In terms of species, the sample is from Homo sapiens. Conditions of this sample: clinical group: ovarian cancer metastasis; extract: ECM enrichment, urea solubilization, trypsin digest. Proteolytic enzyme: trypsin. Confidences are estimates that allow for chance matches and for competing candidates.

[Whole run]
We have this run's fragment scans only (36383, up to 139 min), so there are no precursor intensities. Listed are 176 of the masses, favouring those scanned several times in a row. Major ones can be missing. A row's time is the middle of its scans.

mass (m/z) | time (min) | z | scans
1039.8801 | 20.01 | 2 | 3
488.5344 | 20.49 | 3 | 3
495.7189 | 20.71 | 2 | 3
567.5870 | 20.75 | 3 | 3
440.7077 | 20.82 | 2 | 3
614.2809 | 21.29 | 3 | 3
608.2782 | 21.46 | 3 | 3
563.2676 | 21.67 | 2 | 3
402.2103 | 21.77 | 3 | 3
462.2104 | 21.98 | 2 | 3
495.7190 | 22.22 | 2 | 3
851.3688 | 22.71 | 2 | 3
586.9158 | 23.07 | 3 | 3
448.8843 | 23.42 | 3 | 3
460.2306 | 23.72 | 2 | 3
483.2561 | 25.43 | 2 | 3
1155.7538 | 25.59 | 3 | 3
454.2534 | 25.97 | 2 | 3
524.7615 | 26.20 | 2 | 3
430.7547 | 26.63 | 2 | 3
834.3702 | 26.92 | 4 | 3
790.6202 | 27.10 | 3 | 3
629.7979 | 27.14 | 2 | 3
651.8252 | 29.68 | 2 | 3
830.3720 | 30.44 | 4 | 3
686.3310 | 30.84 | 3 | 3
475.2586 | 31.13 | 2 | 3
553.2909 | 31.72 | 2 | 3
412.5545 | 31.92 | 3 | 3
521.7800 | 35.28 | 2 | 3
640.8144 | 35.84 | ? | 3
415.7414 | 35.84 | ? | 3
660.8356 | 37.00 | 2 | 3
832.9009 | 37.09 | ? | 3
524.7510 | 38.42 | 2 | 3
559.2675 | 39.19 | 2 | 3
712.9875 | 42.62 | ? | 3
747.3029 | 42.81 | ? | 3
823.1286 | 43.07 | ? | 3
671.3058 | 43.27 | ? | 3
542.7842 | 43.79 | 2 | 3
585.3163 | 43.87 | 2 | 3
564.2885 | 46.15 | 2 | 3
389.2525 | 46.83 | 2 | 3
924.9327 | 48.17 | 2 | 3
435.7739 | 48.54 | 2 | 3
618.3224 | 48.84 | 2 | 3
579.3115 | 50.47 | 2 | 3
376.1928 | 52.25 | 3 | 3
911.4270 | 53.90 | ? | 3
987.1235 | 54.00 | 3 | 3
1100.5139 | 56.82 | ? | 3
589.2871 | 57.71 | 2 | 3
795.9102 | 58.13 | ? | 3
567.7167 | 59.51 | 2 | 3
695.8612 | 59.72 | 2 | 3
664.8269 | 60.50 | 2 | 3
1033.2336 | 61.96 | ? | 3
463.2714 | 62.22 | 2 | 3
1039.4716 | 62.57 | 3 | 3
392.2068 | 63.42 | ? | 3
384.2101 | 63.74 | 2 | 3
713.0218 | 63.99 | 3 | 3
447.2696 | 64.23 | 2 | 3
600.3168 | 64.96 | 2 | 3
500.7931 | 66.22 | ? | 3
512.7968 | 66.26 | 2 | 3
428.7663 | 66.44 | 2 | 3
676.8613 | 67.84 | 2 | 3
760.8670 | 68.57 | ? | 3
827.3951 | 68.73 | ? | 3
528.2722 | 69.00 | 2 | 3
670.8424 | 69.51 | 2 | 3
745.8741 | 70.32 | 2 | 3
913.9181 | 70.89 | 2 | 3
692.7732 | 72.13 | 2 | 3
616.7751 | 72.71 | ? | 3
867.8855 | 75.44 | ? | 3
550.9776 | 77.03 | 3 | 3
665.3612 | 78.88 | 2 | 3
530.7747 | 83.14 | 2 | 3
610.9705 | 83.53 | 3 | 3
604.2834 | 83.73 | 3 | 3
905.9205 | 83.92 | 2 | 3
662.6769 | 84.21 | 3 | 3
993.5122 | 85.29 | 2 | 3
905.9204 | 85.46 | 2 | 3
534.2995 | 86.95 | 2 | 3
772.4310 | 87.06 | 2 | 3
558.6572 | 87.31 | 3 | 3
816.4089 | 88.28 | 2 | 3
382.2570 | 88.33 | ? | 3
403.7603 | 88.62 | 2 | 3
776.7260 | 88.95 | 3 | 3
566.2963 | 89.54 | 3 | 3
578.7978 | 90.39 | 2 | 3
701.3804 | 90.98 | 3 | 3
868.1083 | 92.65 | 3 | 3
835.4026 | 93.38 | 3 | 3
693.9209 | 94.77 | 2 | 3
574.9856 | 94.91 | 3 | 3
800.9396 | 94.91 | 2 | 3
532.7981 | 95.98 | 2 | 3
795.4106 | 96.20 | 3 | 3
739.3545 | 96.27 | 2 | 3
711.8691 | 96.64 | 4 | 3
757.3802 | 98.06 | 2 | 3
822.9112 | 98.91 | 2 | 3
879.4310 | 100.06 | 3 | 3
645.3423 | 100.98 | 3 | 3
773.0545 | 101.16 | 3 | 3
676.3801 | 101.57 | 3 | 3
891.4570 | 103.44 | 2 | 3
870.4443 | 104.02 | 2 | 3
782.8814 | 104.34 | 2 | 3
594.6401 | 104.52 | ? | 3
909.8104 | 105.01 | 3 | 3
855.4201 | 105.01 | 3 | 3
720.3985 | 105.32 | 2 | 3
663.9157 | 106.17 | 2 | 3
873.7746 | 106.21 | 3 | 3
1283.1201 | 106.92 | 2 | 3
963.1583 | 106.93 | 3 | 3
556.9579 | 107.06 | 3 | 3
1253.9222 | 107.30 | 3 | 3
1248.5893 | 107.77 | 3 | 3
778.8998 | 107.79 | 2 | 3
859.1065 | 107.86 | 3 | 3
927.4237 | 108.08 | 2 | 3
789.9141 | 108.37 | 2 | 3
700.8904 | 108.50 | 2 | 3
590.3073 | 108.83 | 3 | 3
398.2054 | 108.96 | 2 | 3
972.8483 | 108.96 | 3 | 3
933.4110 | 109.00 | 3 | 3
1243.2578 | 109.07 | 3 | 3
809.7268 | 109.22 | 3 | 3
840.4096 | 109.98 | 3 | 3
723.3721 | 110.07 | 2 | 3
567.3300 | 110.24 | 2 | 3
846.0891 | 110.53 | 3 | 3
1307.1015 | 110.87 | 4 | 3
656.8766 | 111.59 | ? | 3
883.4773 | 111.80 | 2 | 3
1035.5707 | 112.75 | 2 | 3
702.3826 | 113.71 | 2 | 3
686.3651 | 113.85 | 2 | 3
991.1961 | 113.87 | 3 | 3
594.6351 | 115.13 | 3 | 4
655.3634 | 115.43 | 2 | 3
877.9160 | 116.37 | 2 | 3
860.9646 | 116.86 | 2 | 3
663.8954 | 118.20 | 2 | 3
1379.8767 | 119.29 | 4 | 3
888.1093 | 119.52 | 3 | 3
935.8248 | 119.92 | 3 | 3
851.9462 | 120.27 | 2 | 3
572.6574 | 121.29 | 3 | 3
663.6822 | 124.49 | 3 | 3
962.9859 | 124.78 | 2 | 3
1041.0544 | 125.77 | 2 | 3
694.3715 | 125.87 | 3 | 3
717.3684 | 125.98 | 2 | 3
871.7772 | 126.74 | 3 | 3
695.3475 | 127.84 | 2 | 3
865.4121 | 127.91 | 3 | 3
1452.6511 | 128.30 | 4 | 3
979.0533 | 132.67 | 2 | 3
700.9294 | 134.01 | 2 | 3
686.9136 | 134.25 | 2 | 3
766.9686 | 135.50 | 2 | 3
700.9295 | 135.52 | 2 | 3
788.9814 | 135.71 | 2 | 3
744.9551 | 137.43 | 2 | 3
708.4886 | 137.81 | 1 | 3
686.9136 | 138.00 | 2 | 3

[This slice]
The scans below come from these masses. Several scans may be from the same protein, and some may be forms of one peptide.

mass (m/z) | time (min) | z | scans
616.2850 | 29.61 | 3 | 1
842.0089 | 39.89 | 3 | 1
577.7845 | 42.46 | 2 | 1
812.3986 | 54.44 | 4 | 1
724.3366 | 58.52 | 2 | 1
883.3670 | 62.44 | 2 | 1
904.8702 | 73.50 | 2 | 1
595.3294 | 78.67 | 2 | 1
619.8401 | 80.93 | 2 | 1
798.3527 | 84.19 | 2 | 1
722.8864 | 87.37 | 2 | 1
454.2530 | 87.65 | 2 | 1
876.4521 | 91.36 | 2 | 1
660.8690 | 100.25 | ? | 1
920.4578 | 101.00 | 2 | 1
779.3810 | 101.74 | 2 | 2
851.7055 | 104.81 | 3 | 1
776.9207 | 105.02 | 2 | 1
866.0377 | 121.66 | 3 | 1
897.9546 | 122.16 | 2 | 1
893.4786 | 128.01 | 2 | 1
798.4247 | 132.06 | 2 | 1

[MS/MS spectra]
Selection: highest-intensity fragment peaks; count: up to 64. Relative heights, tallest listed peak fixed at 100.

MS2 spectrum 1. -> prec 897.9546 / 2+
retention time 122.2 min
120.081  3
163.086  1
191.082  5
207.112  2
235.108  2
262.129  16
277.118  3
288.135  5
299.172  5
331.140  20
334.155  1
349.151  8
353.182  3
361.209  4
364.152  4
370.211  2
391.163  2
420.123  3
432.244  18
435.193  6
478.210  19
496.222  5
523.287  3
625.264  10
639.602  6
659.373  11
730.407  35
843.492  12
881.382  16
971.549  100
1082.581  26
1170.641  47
Peak labels: y3 +VDK at 361.209, y4 +A at 432.244, y6 +NI at 659.373, y7 +A at 730.407, y8 +L at 843.492, y10 +GA at 971.549, y12 +AQ at 1170.641, b1 +(+43.01)-F at 191.082, b3 +AS at 349.151, b4 +F at 496.222, b5 +E at 625.264, b8 +AQG at 881.382, y11-NH3 at 1082.581, b3-H2O at 331.140, b4-H2O at 478.210, a1 at 163.086, internal SF-CO at 207.112, internal SF at 235.108, internal FE at 277.118, internal LAN at 299.172, internal SFE at 364.152, internal QGAL at 370.211, Imm-F at 120.081
Call: (+43.01)-FASFEAQGALANIAVDK
Certainty: 90%
Protein: HLA class II histocompatibility antigen, DR alpha chain (HLA-DRA, P01903)

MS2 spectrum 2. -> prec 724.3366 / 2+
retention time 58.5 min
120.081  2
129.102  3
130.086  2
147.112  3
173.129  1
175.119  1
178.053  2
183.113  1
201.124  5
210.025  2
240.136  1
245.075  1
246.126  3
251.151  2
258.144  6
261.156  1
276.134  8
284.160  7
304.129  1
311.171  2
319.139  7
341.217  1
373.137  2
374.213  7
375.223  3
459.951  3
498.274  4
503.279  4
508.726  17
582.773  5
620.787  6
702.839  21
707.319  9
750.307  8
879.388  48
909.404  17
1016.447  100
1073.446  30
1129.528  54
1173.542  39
Peak labels: y1 +K at 147.112, y3 +VE at 375.223, y4 +Q at 503.279, y7 +DC(+57.02)T at 879.388, y8 +H at 1016.447, y8(2+) at 508.726, y9 +L at 1129.528, b2 +(+43.01)-FQ at 319.139, b8 at 1073.446, y1-H2O at 129.102, y1-NH3 at 130.086, y2-H2O at 258.144, y10-NH3(2+) at 620.787, internal LH at 251.151, Imm-F at 120.081
Call: (+43.01)-FQLHDC(+57.02)TQVEK
Certainty: 80%
Protein: Receptor-type tyrosine-protein phosphatase C (PTPRC, P08575), if the peptide is right

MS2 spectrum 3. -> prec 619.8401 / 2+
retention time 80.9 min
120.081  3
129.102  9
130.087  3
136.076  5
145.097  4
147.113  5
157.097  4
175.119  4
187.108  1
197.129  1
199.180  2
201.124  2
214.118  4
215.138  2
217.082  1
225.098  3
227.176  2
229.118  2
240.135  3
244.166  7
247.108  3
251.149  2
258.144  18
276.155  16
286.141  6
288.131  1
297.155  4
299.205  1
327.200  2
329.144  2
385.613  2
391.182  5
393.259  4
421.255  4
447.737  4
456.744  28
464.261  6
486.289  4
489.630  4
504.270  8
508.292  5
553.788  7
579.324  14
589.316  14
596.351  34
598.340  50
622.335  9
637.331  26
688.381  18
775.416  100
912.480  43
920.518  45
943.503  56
Peak labels: y1 +K at 147.113, y2 +E at 276.155, y3 +D at 391.182, y4 +L at 504.270, y6 +AL at 688.381, y7 +S at 775.416, y8 +H at 912.480, y8(2+) at 456.744, b1 +(+43.01)-L at 157.097, b2 +G at 214.118, b3 +I at 327.200, b4 +H at 464.261, b6 +SA at 622.335, y1-NH3 at 130.087, y2-H2O at 258.144, y8-H2O(2+) at 447.737, a1 at 129.102, a3 at 299.205, internal LL-CO at 199.180, internal LD-CO at 201.124, internal HS at 225.098, internal LL at 227.176, internal LD at 229.118, internal IH at 251.149
Call: (+43.01)-LGIHSALLDEK
Certainty: 90%
Protein: Glutaredoxin-related protein 5, mitochondrial (GLRX5, Q86SX6)

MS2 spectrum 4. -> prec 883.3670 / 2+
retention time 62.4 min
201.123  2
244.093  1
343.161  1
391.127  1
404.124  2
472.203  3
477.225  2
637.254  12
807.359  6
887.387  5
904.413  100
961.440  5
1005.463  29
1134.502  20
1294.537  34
Peak labels: y4 at 477.225, y5 +C(+57.02) at 637.254, y7 +GI at 807.359, y8 +P at 904.413, y9 +T at 1005.463, y10 +E at 1134.502, y11 +C(+57.02) at 1294.537, b3 +DIN at 343.161, b4 +E at 472.203, y8-NH3 at 887.387, a2 at 201.123, internal NE at 244.093, internal C(+57.02)ET at 391.127, internal NEC(+57.02) at 404.124
Call: DINEC(+57.02)ETPGIC(+57.02)MNGR
Certainty: 99%
Protein: Fibrillin-1 (FBN1, P35555)

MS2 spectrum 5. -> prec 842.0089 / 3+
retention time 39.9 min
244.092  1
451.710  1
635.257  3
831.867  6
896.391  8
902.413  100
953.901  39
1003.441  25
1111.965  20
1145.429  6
Peak labels: y5 at 635.257, y8 +PGI at 902.413, y8(2+) at 451.710, y14(2+) at 831.867, y15(2+) +E at 896.391, y16(2+) +D at 953.901, y17(2+) +V at 1003.441, y19(2+) +GC(+57.02) at 1111.965, internal EN at 244.092
Call: DGEGC(+57.02)VDENEC(+57.02)QTKPGIC(+57.02)ENGR
Certainty: 90%
Protein: Fibrillin-1 (FBN1, P35555)

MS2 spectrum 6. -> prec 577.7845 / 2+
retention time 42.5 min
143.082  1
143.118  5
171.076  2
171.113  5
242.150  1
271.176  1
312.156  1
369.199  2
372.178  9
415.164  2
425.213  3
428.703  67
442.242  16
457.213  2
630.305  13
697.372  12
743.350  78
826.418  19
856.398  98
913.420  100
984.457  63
Peak labels: y4 at 442.242, y6 +GM at 630.305, y7 +P(+15.99) at 743.350, y7(2+) at 372.178, y8 +P(+15.99) at 856.398, y8(2+) at 428.703, y9 +G at 913.420, y9(2+) at 457.213, y10 +A at 984.457, b2 +GL at 171.113, b3 +A at 242.150, y4-NH3 at 425.213, a2 at 143.118, internal GP(+15.99)-CO at 143.082, internal GP(+15.99) at 171.076, internal P(+15.99)P(+15.99)GM at 415.164
Call: GLAGP(+15.99)P(+15.99)GMP(+15.99)GPR
Certainty: 70%
Protein: Collagen alpha-1(III) chain (COL3A1, P02461), if the peptide is right

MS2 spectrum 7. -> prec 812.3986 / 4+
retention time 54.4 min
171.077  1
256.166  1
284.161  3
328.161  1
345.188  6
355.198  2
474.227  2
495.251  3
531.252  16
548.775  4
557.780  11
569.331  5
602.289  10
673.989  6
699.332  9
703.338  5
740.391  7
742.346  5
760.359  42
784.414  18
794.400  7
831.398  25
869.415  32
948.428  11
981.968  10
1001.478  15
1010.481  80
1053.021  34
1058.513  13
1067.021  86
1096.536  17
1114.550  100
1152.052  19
Peak labels: y3 +P(+15.99)GR at 345.188, y4 +E at 474.227, y5 +G at 531.252, y6 +A at 602.289, y7 +T at 703.338, y8 +G at 760.359, y9 +A at 831.398, y12 +P(+15.99)GL at 1114.550, y12(2+) at 557.780, b19(2+) at 869.415, b21(2+) +PQ at 981.968, b22(2+) +G at 1010.481, b22(3+) at 673.989, b23(2+) +L at 1067.021, b25(2+) +P(+15.99)G at 1152.052, y3-NH3 at 328.161, y8-H2O at 742.346, y12-H2O at 1096.536, y12-H2O(2+) at 548.775, b22-H2O(2+) at 1001.478, b23-NH3(2+) at 1058.513, internal P(+15.99)G at 171.077, internal GLP(+15.99) at 284.161, internal P(+15.99)GLA at 355.198
Call: GESGKP(+15.99)GANGLSGERGPP(+15.99)GPQGLP(+15.99)GLAGTAGEP(+15.99)GR
Certainty: 25%
Competing matches: GESGKPGANGLSGERGP(+15.99)P(+15.99)GPQGLP(+15.99)GLAGTAGEP(+15.99)GR (10%)
Localization is not certain.
Protein: Collagen alpha-1(III) chain (COL3A1, P02461), if the peptide is right

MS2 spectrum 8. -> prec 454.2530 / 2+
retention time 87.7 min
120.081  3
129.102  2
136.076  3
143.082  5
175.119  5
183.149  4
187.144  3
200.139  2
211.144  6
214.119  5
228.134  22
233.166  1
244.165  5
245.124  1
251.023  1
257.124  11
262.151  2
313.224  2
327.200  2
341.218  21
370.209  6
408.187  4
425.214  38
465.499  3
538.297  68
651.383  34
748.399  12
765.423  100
Peak labels: y1 +R at 175.119, y2 +S at 262.151, y3 +Y at 425.214, y4 +L at 538.297, y5 +L at 651.383, y6 +N at 765.423, b1 +(+43.01)-V at 143.082, b2 +N at 257.124, b3 +L at 370.209, y2-NH3 at 245.124, y3-NH3 at 408.187, y6-NH3 at 748.399, internal NL-CO at 200.139, internal NL at 228.134, internal NLL at 341.218, Imm-Y at 136.076
Call: (+43.01)-VNLLYSR
Certainty: 90%
Protein: Delta(3,5)-Delta(2,4)-dienoyl-CoA isomerase, mitochondrial (ECH1, Q13011)

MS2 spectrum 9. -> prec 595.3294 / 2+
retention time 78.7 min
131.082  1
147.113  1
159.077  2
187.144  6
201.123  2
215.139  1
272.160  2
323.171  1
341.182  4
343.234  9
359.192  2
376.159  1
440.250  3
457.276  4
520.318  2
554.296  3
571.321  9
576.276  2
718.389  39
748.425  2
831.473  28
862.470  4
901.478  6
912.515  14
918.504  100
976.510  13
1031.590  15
Peak labels: y1 +K at 147.113, y3 +PV at 343.234, y4 +N at 457.276, y5 +N at 571.321, y6 +F at 718.389, y7 +L at 831.473, y8 +S at 918.504, y9 +I at 1031.590, b2 +SA at 159.077, b3 +I at 272.160, b4 +S at 359.192, y4-NH3 at 440.250, y5-NH3 at 554.296, y8-NH3 at 901.478, b4-H2O at 341.182, a2 at 131.082, internal IS at 201.123, internal FNN at 376.159
Call: SAISLFNNPVK
Certainty: 99%
Protein: Asporin (ASPN, Q9BXN1)

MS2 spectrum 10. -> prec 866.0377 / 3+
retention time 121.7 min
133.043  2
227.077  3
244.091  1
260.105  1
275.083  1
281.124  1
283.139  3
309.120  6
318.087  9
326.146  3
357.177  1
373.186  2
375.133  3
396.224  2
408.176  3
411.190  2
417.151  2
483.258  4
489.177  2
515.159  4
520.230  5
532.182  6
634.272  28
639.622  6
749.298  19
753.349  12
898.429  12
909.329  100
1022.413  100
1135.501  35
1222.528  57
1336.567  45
Peak labels: y4 at 520.230, y5 +N at 634.272, y6 +D at 749.298, y7 +C(+57.02) at 909.329, y8 +L at 1022.413, y9 +L at 1135.501, y10 +S at 1222.528, y11 +N at 1336.567, b2 +(+43.01)-NC(+57.02) at 318.087, b3 +V at 417.151, b4 +D at 532.182, b4-NH3 at 515.159, internal NE at 244.091, internal C(+57.02)V at 260.105, internal INE at 357.177, internal C(+57.02)VD at 375.133, Imm-C(cam) at 133.043
Call: (+43.01)-NC(+57.02)VDINEC(+57.02)VLNSLLC(+57.02)DNGQC(+57.02)R
Certainty: 75%
Protein: Fibrillin-1 (FBN1, P35555), if the peptide is right

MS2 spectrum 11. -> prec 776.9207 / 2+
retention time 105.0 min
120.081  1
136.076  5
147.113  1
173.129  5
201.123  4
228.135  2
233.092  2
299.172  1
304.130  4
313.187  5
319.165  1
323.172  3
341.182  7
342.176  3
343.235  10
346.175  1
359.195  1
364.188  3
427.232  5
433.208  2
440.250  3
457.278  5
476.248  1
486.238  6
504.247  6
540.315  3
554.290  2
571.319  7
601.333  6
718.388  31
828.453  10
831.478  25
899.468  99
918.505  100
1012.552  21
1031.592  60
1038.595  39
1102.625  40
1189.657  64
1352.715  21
Against scan 9, this peptide measures about 363.18 Da heavier. The peaks in common include scan 9's y1, y3, y4, y5, y6, y7, y8 and y9.
Peak labels: y1 +K at 147.113, y3 +PV at 343.235, y4 +N at 457.278, y5 +N at 571.319, y6 +F at 718.388, y7 +L at 831.478, y8 +S at 918.505, y9 +I at 1031.592, y10 +A at 1102.625, y11 +S at 1189.657, y12 +Y at 1352.715, b2 +SL at 201.123, b3 +Y at 364.188, y4-NH3 at 440.250, y5-NH3 at 554.290, b3-H2O at 346.175, b4-H2O at 433.208, b5-H2O at 504.247, a2 at 173.129, internal SAIS at 359.195, Imm-F at 120.081, Imm-Y at 136.076
Call: SLYSAISLFNNPVK
Certainty: 99%
Protein: Asporin (ASPN, Q9BXN1)

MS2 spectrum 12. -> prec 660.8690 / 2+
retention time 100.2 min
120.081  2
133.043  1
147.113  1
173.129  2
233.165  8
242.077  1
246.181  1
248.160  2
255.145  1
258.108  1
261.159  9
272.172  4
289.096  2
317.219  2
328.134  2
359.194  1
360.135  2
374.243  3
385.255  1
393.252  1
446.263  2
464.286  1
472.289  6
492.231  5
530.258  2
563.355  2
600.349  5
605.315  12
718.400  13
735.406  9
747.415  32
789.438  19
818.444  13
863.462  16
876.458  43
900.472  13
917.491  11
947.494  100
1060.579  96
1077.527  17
Peak labels: y2 +PR at 272.172, y3 +I at 385.255, y4 +S at 472.289, y5 +Q at 600.349, y6 +F at 747.415, y7 +E at 876.458, y8 +A at 947.494, y9 +L at 1060.579, b2 +LF at 261.159, b3 +L at 374.243, y2-NH3 at 255.145, a2 at 233.165, Imm-F at 120.081
Call: LFLAEFQSIPR
Certainty: 99%
Protein: Receptor-type tyrosine-protein phosphatase C (PTPRC, P08575)

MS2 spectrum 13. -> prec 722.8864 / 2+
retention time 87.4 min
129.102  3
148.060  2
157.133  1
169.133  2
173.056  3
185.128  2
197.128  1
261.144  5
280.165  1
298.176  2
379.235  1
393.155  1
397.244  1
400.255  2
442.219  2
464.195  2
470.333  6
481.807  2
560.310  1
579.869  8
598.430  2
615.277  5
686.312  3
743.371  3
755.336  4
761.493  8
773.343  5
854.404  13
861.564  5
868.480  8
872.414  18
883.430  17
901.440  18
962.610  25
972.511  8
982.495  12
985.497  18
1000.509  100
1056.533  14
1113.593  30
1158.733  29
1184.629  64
Peak labels: y1 +E at 148.060, y2 +L at 261.144, b7 at 743.371, b9 +AS at 901.440, b10 +V at 1000.509, b11 +I at 1113.593, b12 +A at 1184.629, b9-H2O at 883.430, b9-H2O(2+) at 442.219, b10-H2O at 982.495, a10 at 972.511, internal IA-CO at 157.133, internal GD at 173.056, internal IA at 185.128, internal PPTFGD at 615.277
Call: KPPTFGDASVIALE
Certainty: 90%
Protein: ATP synthase F(1) complex subunit gamma, mitochondrial (ATP5F1C, P36542)

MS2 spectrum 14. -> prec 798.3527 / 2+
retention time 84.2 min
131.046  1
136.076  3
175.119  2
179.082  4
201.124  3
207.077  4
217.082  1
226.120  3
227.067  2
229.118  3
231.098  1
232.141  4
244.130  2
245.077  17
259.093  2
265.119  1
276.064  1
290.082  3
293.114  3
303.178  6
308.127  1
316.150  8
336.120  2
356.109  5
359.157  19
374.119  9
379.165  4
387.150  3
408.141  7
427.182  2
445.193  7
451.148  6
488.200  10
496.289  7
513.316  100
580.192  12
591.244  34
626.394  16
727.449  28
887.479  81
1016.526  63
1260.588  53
Peak labels: y1 +R at 175.119, y2 +G at 232.141, y3 +A at 303.178, y5 +PI at 513.316, y6 +L at 626.394, y7 +T at 727.449, y8 +C(+57.02) at 887.479, y9 +E at 1016.526, y11 +DE at 1260.588, b1 +(+43.01)-Y at 207.077, b2 +E at 336.120, b3 +D at 451.148, b4 +E at 580.192, y5-NH3 at 496.289, a1 at 179.082, a2 at 308.127, internal ED-CO at 217.082, internal ED-H2O at 227.067, internal EE-CO at 231.098, internal ED at 245.077, internal EE at 259.093, internal EC(+57.02) at 290.082, internal EDE-H2O at 356.109, internal EDE at 374.119, Imm-Y at 136.076
Call: (+43.01)-YEDEEC(+57.02)TLPIAGR
Certainty: 90%
Protein: Fibrillin-1 (FBN1, P35555)

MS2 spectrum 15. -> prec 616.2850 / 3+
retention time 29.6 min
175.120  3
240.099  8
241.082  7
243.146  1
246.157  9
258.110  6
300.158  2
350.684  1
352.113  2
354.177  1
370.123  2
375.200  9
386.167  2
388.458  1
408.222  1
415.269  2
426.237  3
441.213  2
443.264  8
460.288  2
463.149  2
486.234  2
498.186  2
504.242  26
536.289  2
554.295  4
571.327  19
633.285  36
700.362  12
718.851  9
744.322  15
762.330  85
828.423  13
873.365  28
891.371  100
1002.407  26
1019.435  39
Peak labels: y1 +R at 175.120, y2 +A at 246.157, y3 +E at 375.200, y4 +E at 504.242, y5 +E at 633.285, y6 +E at 762.330, y7 +E at 891.371, y8 +Q at 1019.435, b2 +KN at 243.146, b4 +SL at 443.264, b5 +Q at 571.327, b6 +E at 700.362, b6(2+) at 350.684, b7 +Q at 828.423, y4-H2O at 486.234, y6-H2O at 744.322, y7-H2O at 873.365, y8-NH3 at 1002.407, b4-NH3 at 426.237, b5-NH3 at 554.295, a4 at 415.269, internal QE-H2O at 240.099, internal QE at 258.110, internal QEQ at 386.167
Call: KNSLQEQQEEEEEAR
Certainty: 99%
Protein: Myosin-10 (MYH10, P35580)

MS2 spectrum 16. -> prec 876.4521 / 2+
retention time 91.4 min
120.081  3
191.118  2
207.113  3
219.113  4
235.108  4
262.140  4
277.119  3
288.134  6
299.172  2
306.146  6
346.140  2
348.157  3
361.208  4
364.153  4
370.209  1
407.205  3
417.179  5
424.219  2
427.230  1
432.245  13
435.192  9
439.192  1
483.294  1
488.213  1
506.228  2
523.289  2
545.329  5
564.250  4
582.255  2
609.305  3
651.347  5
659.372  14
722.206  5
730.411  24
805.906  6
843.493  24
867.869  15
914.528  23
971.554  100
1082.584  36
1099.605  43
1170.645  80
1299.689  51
Against scan 1, the neutral mass is about 43.01 Da lighter. Shared peaks include scan 1's y3, y4, y6, y7, y8, y10 and y12. Moved by the same mass: scan 1's b3 to 306.146, b5 to 582.255.
Peak labels: y2 +DK at 262.140, y3 +V at 361.208, y4 +A at 432.245, y5 +I at 545.329, y6 +N at 659.372, y7 +A at 730.411, y8 +L at 843.493, y9 +A at 914.528, y10 +G at 971.554, y11 +Q at 1099.605, y12 +A at 1170.645, y13 +E at 1299.689, b2 +FA at 219.113, b3 +S at 306.146, b5 +FE at 582.255, y11-NH3 at 1082.584, b3-H2O at 288.134, b5-H2O at 564.250, a2 at 191.118, internal SF-CO at 207.113, internal SF at 235.108, internal FE at 277.119, internal LAN at 299.172, internal SFE-H2O at 346.140, internal FEA at 348.157, internal SFE at 364.153, internal QGAL at 370.209, Imm-F at 120.081
Call: FASFEAQGALANIAVDK
Certainty: 99%
Protein: HLA class II histocompatibility antigen, DR alpha chain (HLA-DRA, P01903)

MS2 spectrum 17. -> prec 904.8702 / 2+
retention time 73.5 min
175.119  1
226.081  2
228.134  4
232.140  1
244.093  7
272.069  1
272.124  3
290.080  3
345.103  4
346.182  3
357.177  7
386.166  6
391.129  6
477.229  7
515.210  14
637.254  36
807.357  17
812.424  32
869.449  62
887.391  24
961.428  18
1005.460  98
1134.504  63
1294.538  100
Compared with scan 4, this peptide measures about 43.01 Da heavier. The peaks in common include that scan's y4, y5, y7, y9, y10 and y11. Moved by the same mass: that scan's b3 to 386.166, b4 to 515.210.
Peak labels: y1 +R at 175.119, y2 +G at 232.140, y3 +N at 346.182, y4 +M at 477.229, y5 +C(+57.02) at 637.254, y7 +GI at 807.357, y9 +TP at 1005.460, y10 +E at 1134.504, y11 +C(+57.02) at 1294.538, b2 +(+43.01)-DI at 272.124, b3 +N at 386.166, b4 +E at 515.210, y8-NH3 at 887.391, internal NE-H2O at 226.081, internal IN at 228.134, internal NE at 244.093, internal EC(+57.02)-H2O at 272.069, internal EC(+57.02) at 290.080, internal INE at 357.177, internal C(+57.02)ET at 391.129
Call: (+43.01)-DINEC(+57.02)ETPGIC(+57.02)MNGR
Certainty: 85%
Protein: Fibrillin-1 (FBN1, P35555)

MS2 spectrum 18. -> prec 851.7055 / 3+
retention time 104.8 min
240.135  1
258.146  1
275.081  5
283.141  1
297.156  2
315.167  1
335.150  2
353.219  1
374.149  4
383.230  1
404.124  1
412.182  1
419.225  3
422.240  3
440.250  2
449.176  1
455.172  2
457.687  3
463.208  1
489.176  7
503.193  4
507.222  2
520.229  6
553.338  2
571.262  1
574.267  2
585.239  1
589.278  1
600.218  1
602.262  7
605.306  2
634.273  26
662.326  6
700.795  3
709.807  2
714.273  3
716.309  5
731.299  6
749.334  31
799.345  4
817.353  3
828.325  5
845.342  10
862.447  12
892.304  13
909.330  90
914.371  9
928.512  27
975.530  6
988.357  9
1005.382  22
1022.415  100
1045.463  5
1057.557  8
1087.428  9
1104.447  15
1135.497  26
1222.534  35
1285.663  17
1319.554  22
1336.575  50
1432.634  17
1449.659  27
Peak labels: y2 +C(+57.02)R at 335.150, y3 +Q at 463.208, y4 +G at 520.229, y5 +N at 634.273, y7 +C(+57.02)D at 909.330, y7(2+) at 455.172, y8 +L at 1022.415, y9 +L at 1135.497, y10 +S at 1222.534, y11 +N at 1336.575, y12 +L at 1449.659, b2 +NC(+57.02) at 275.081, b3 +V at 374.149, b4 +D at 489.176, b5 +I at 602.262, b6 +N at 716.309, b7 +E at 845.342, b8 +C(+57.02) at 1005.382, b9 +V at 1104.447, y7-NH3 at 892.304, y8-NH3(2+) at 503.193, y11-NH3 at 1319.554, y12-NH3 at 1432.634, b5-NH3 at 585.239, b7-NH3 at 828.325, b8-NH3 at 988.357, b9-NH3 at 1087.428, a5 at 574.267, a7 at 817.353, internal LNS-H2O at 297.156, internal LNS at 315.167, internal NEC(+57.02) at 404.124
Call: NC(+57.02)VDINEC(+57.02)VLNSLLC(+57.02)DNGQC(+57.02)R
Certainty: 99%
Protein: Fibrillin-1 (FBN1, P35555)

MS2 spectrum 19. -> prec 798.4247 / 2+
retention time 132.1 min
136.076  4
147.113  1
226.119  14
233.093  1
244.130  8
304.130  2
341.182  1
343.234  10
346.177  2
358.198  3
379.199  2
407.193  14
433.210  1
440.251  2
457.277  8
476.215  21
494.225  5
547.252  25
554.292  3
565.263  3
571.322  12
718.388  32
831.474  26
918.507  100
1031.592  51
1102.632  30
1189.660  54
Compared with scan 11, this peptide measures about 43.01 Da heavier. Shared peaks include that scan's y4, y5, y6, y7, y8, y9, y10 and y11. Moved by the same mass: scan 11's b2 to 244.130, b3 to 407.193.
Peak labels: y1 +K at 147.113, y3 +PV at 343.234, y4 +N at 457.277, y5 +N at 571.322, y6 +F at 718.388, y7 +L at 831.474, y8 +S at 918.507, y9 +I at 1031.592, y10 +A at 1102.632, y11 +S at 1189.660, b2 +(+43.01)-SL at 244.130, b3 +Y at 407.193, b4 +S at 494.225, b5 +A at 565.263, y4-NH3 at 440.251, y5-NH3 at 554.292, b2-H2O at 226.119, b4-H2O at 476.215, b5-H2O at 547.252, a3 at 379.199, Imm-Y at 136.076
Call: (+43.01)-SLYSAISLFNNPVK
Certainty: 90%
Protein: Asporin (ASPN, Q9BXN1)

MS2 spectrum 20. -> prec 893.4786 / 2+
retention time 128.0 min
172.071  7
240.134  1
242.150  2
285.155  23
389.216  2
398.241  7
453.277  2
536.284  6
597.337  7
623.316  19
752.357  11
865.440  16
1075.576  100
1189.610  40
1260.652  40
Peak labels: y4 at 389.216, y5 +F at 536.284, y6 +S at 623.316, y7 +E at 752.357, y8 +L at 865.440, y10 +PI at 1075.576, y11 +N at 1189.610, y12 +A at 1260.652, b1 +(+43.01)-Q at 172.071, b2 +L at 285.155, b3 +L at 398.241, b5 +QA at 597.337, internal LQ at 242.150
Call: (+43.01)-QLLQANPILESFGNAK
Certainty: 90%
Protein: Myosin-10 (MYH10, P35580)

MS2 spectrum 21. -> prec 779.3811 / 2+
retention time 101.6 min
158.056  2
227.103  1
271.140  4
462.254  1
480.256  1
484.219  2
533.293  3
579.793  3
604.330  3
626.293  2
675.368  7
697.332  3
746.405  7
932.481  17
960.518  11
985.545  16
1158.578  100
Peak labels: y4 at 462.254, y5 +A at 533.293, y6 +A at 604.330, y7 +A at 675.368, y8 +A at 746.405, y9 +W at 932.481, y11 +PE at 1158.578, y11(2+) at 579.793, b1 +(+43.01)-N at 158.056, b2 +L at 271.140, internal EP at 227.103, internal PEWA at 484.219, internal PEWAAA at 626.293
Call: (+43.01)-NLEPEWAAAASEVK
Certainty: 90%
Protein: Protein disulfide-isomerase A6 (PDIA6, Q15084)

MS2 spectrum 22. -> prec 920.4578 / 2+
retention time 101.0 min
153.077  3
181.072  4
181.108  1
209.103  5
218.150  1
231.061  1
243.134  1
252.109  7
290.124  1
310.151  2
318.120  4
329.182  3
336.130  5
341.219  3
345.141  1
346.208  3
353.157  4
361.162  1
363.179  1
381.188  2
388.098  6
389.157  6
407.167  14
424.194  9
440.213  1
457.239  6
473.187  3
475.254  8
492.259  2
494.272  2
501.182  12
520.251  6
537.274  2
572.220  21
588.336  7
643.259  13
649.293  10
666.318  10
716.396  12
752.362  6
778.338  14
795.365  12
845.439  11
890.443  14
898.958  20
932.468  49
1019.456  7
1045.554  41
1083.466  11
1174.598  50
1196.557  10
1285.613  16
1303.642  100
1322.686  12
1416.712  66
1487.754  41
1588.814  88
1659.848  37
Peak labels: y2 +AK at 218.150, y3 +Q at 346.208, y4 +E at 475.254, y5 +L at 588.336, y6 +Q at 716.396, y7 +E at 845.439, y8 +S at 932.468, y9 +L at 1045.554, y10 +E at 1174.598, y11 +E at 1303.642, y12 +L at 1416.712, y13 +A at 1487.754, y14 +T at 1588.814, y15 +A at 1659.848, b1 +(+43.01)-H at 181.072, b2 +A at 252.109, b3 +T at 353.157, b4 +A at 424.194, b5 +L at 537.274, b6 +E at 666.318, b7 +E at 795.365, y3-NH3 at 329.182, y4-H2O at 457.239, b8-H2O at 890.443, a1 at 153.077, internal LE at 243.134, internal SEQ at 345.141
Call: (+43.01)-HATALEELSEQLEQAK
Certainty: 90%
Protein: Myosin-10 (MYH10, P35580)

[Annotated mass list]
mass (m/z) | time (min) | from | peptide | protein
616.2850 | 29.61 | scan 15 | KNSLQEQQEEEEEAR | MYH10
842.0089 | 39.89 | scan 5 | DGEGC(+57.02)VDENEC(+57.02)QTKPGIC(+57.02)ENGR | FBN1
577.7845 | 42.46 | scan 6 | GLAGP(+15.99)P(+15.99)GMP(+15.99)GPR (uncertain) | COL3A1, if the peptide is right
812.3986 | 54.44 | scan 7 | GESGKP(+15.99)GANGLSGERGPP(+15.99)GPQGLP(+15.99)GLAGTAGEP(+15.99)GR (only a guess) | COL3A1, if the peptide is right
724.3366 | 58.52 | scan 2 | (+43.01)-FQLHDC(+57.02)TQVEK (uncertain) | PTPRC, if the peptide is right
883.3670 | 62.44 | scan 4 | DINEC(+57.02)ETPGIC(+57.02)MNGR | FBN1
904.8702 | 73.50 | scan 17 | (+43.01)-DINEC(+57.02)ETPGIC(+57.02)MNGR | FBN1
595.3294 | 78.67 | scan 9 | SAISLFNNPVK | ASPN
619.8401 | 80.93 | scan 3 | (+43.01)-LGIHSALLDEK | GLRX5
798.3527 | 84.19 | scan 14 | (+43.01)-YEDEEC(+57.02)TLPIAGR | FBN1
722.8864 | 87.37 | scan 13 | KPPTFGDASVIALE | ATP5F1C
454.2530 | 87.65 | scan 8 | (+43.01)-VNLLYSR | ECH1
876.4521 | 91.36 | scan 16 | FASFEAQGALANIAVDK | HLA-DRA
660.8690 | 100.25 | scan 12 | LFLAEFQSIPR | PTPRC
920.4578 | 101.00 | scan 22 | (+43.01)-HATALEELSEQLEQAK | MYH10
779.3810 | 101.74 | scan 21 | (+43.01)-NLEPEWAAAASEVK | PDIA6
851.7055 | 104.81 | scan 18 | NC(+57.02)VDINEC(+57.02)VLNSLLC(+57.02)DNGQC(+57.02)R | FBN1
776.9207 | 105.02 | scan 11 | SLYSAISLFNNPVK | ASPN
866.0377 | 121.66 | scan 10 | (+43.01)-NC(+57.02)VDINEC(+57.02)VLNSLLC(+57.02)DNGQC(+57.02)R (uncertain) | FBN1, if the peptide is right
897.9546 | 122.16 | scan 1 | (+43.01)-FASFEAQGALANIAVDK | HLA-DRA
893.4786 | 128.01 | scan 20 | (+43.01)-QLLQANPILESFGNAK | MYH10
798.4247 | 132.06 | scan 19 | (+43.01)-SLYSAISLFNNPVK | ASPN

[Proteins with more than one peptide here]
- Scans 4, 5, 14, 17 and 18: 4 peptides of Fibrillin-1 (FBN1, P35555). These scans cover residues 613-627, 762-782, 962-974 and 2285-2306 of its 2871 residues. Scan 10 may belong here too.
- Scans 9, 11 and 19: 2 peptides of Asporin (ASPN, Q9BXN1). These scans cover residues 342-355 of its 380 residues.
- Scans 15, 20 and 22: 3 peptides of Myosin-10 (MYH10, P35580). These scans cover residues 217-232, 1201-1216 and 1345-1359 of its 1976 residues.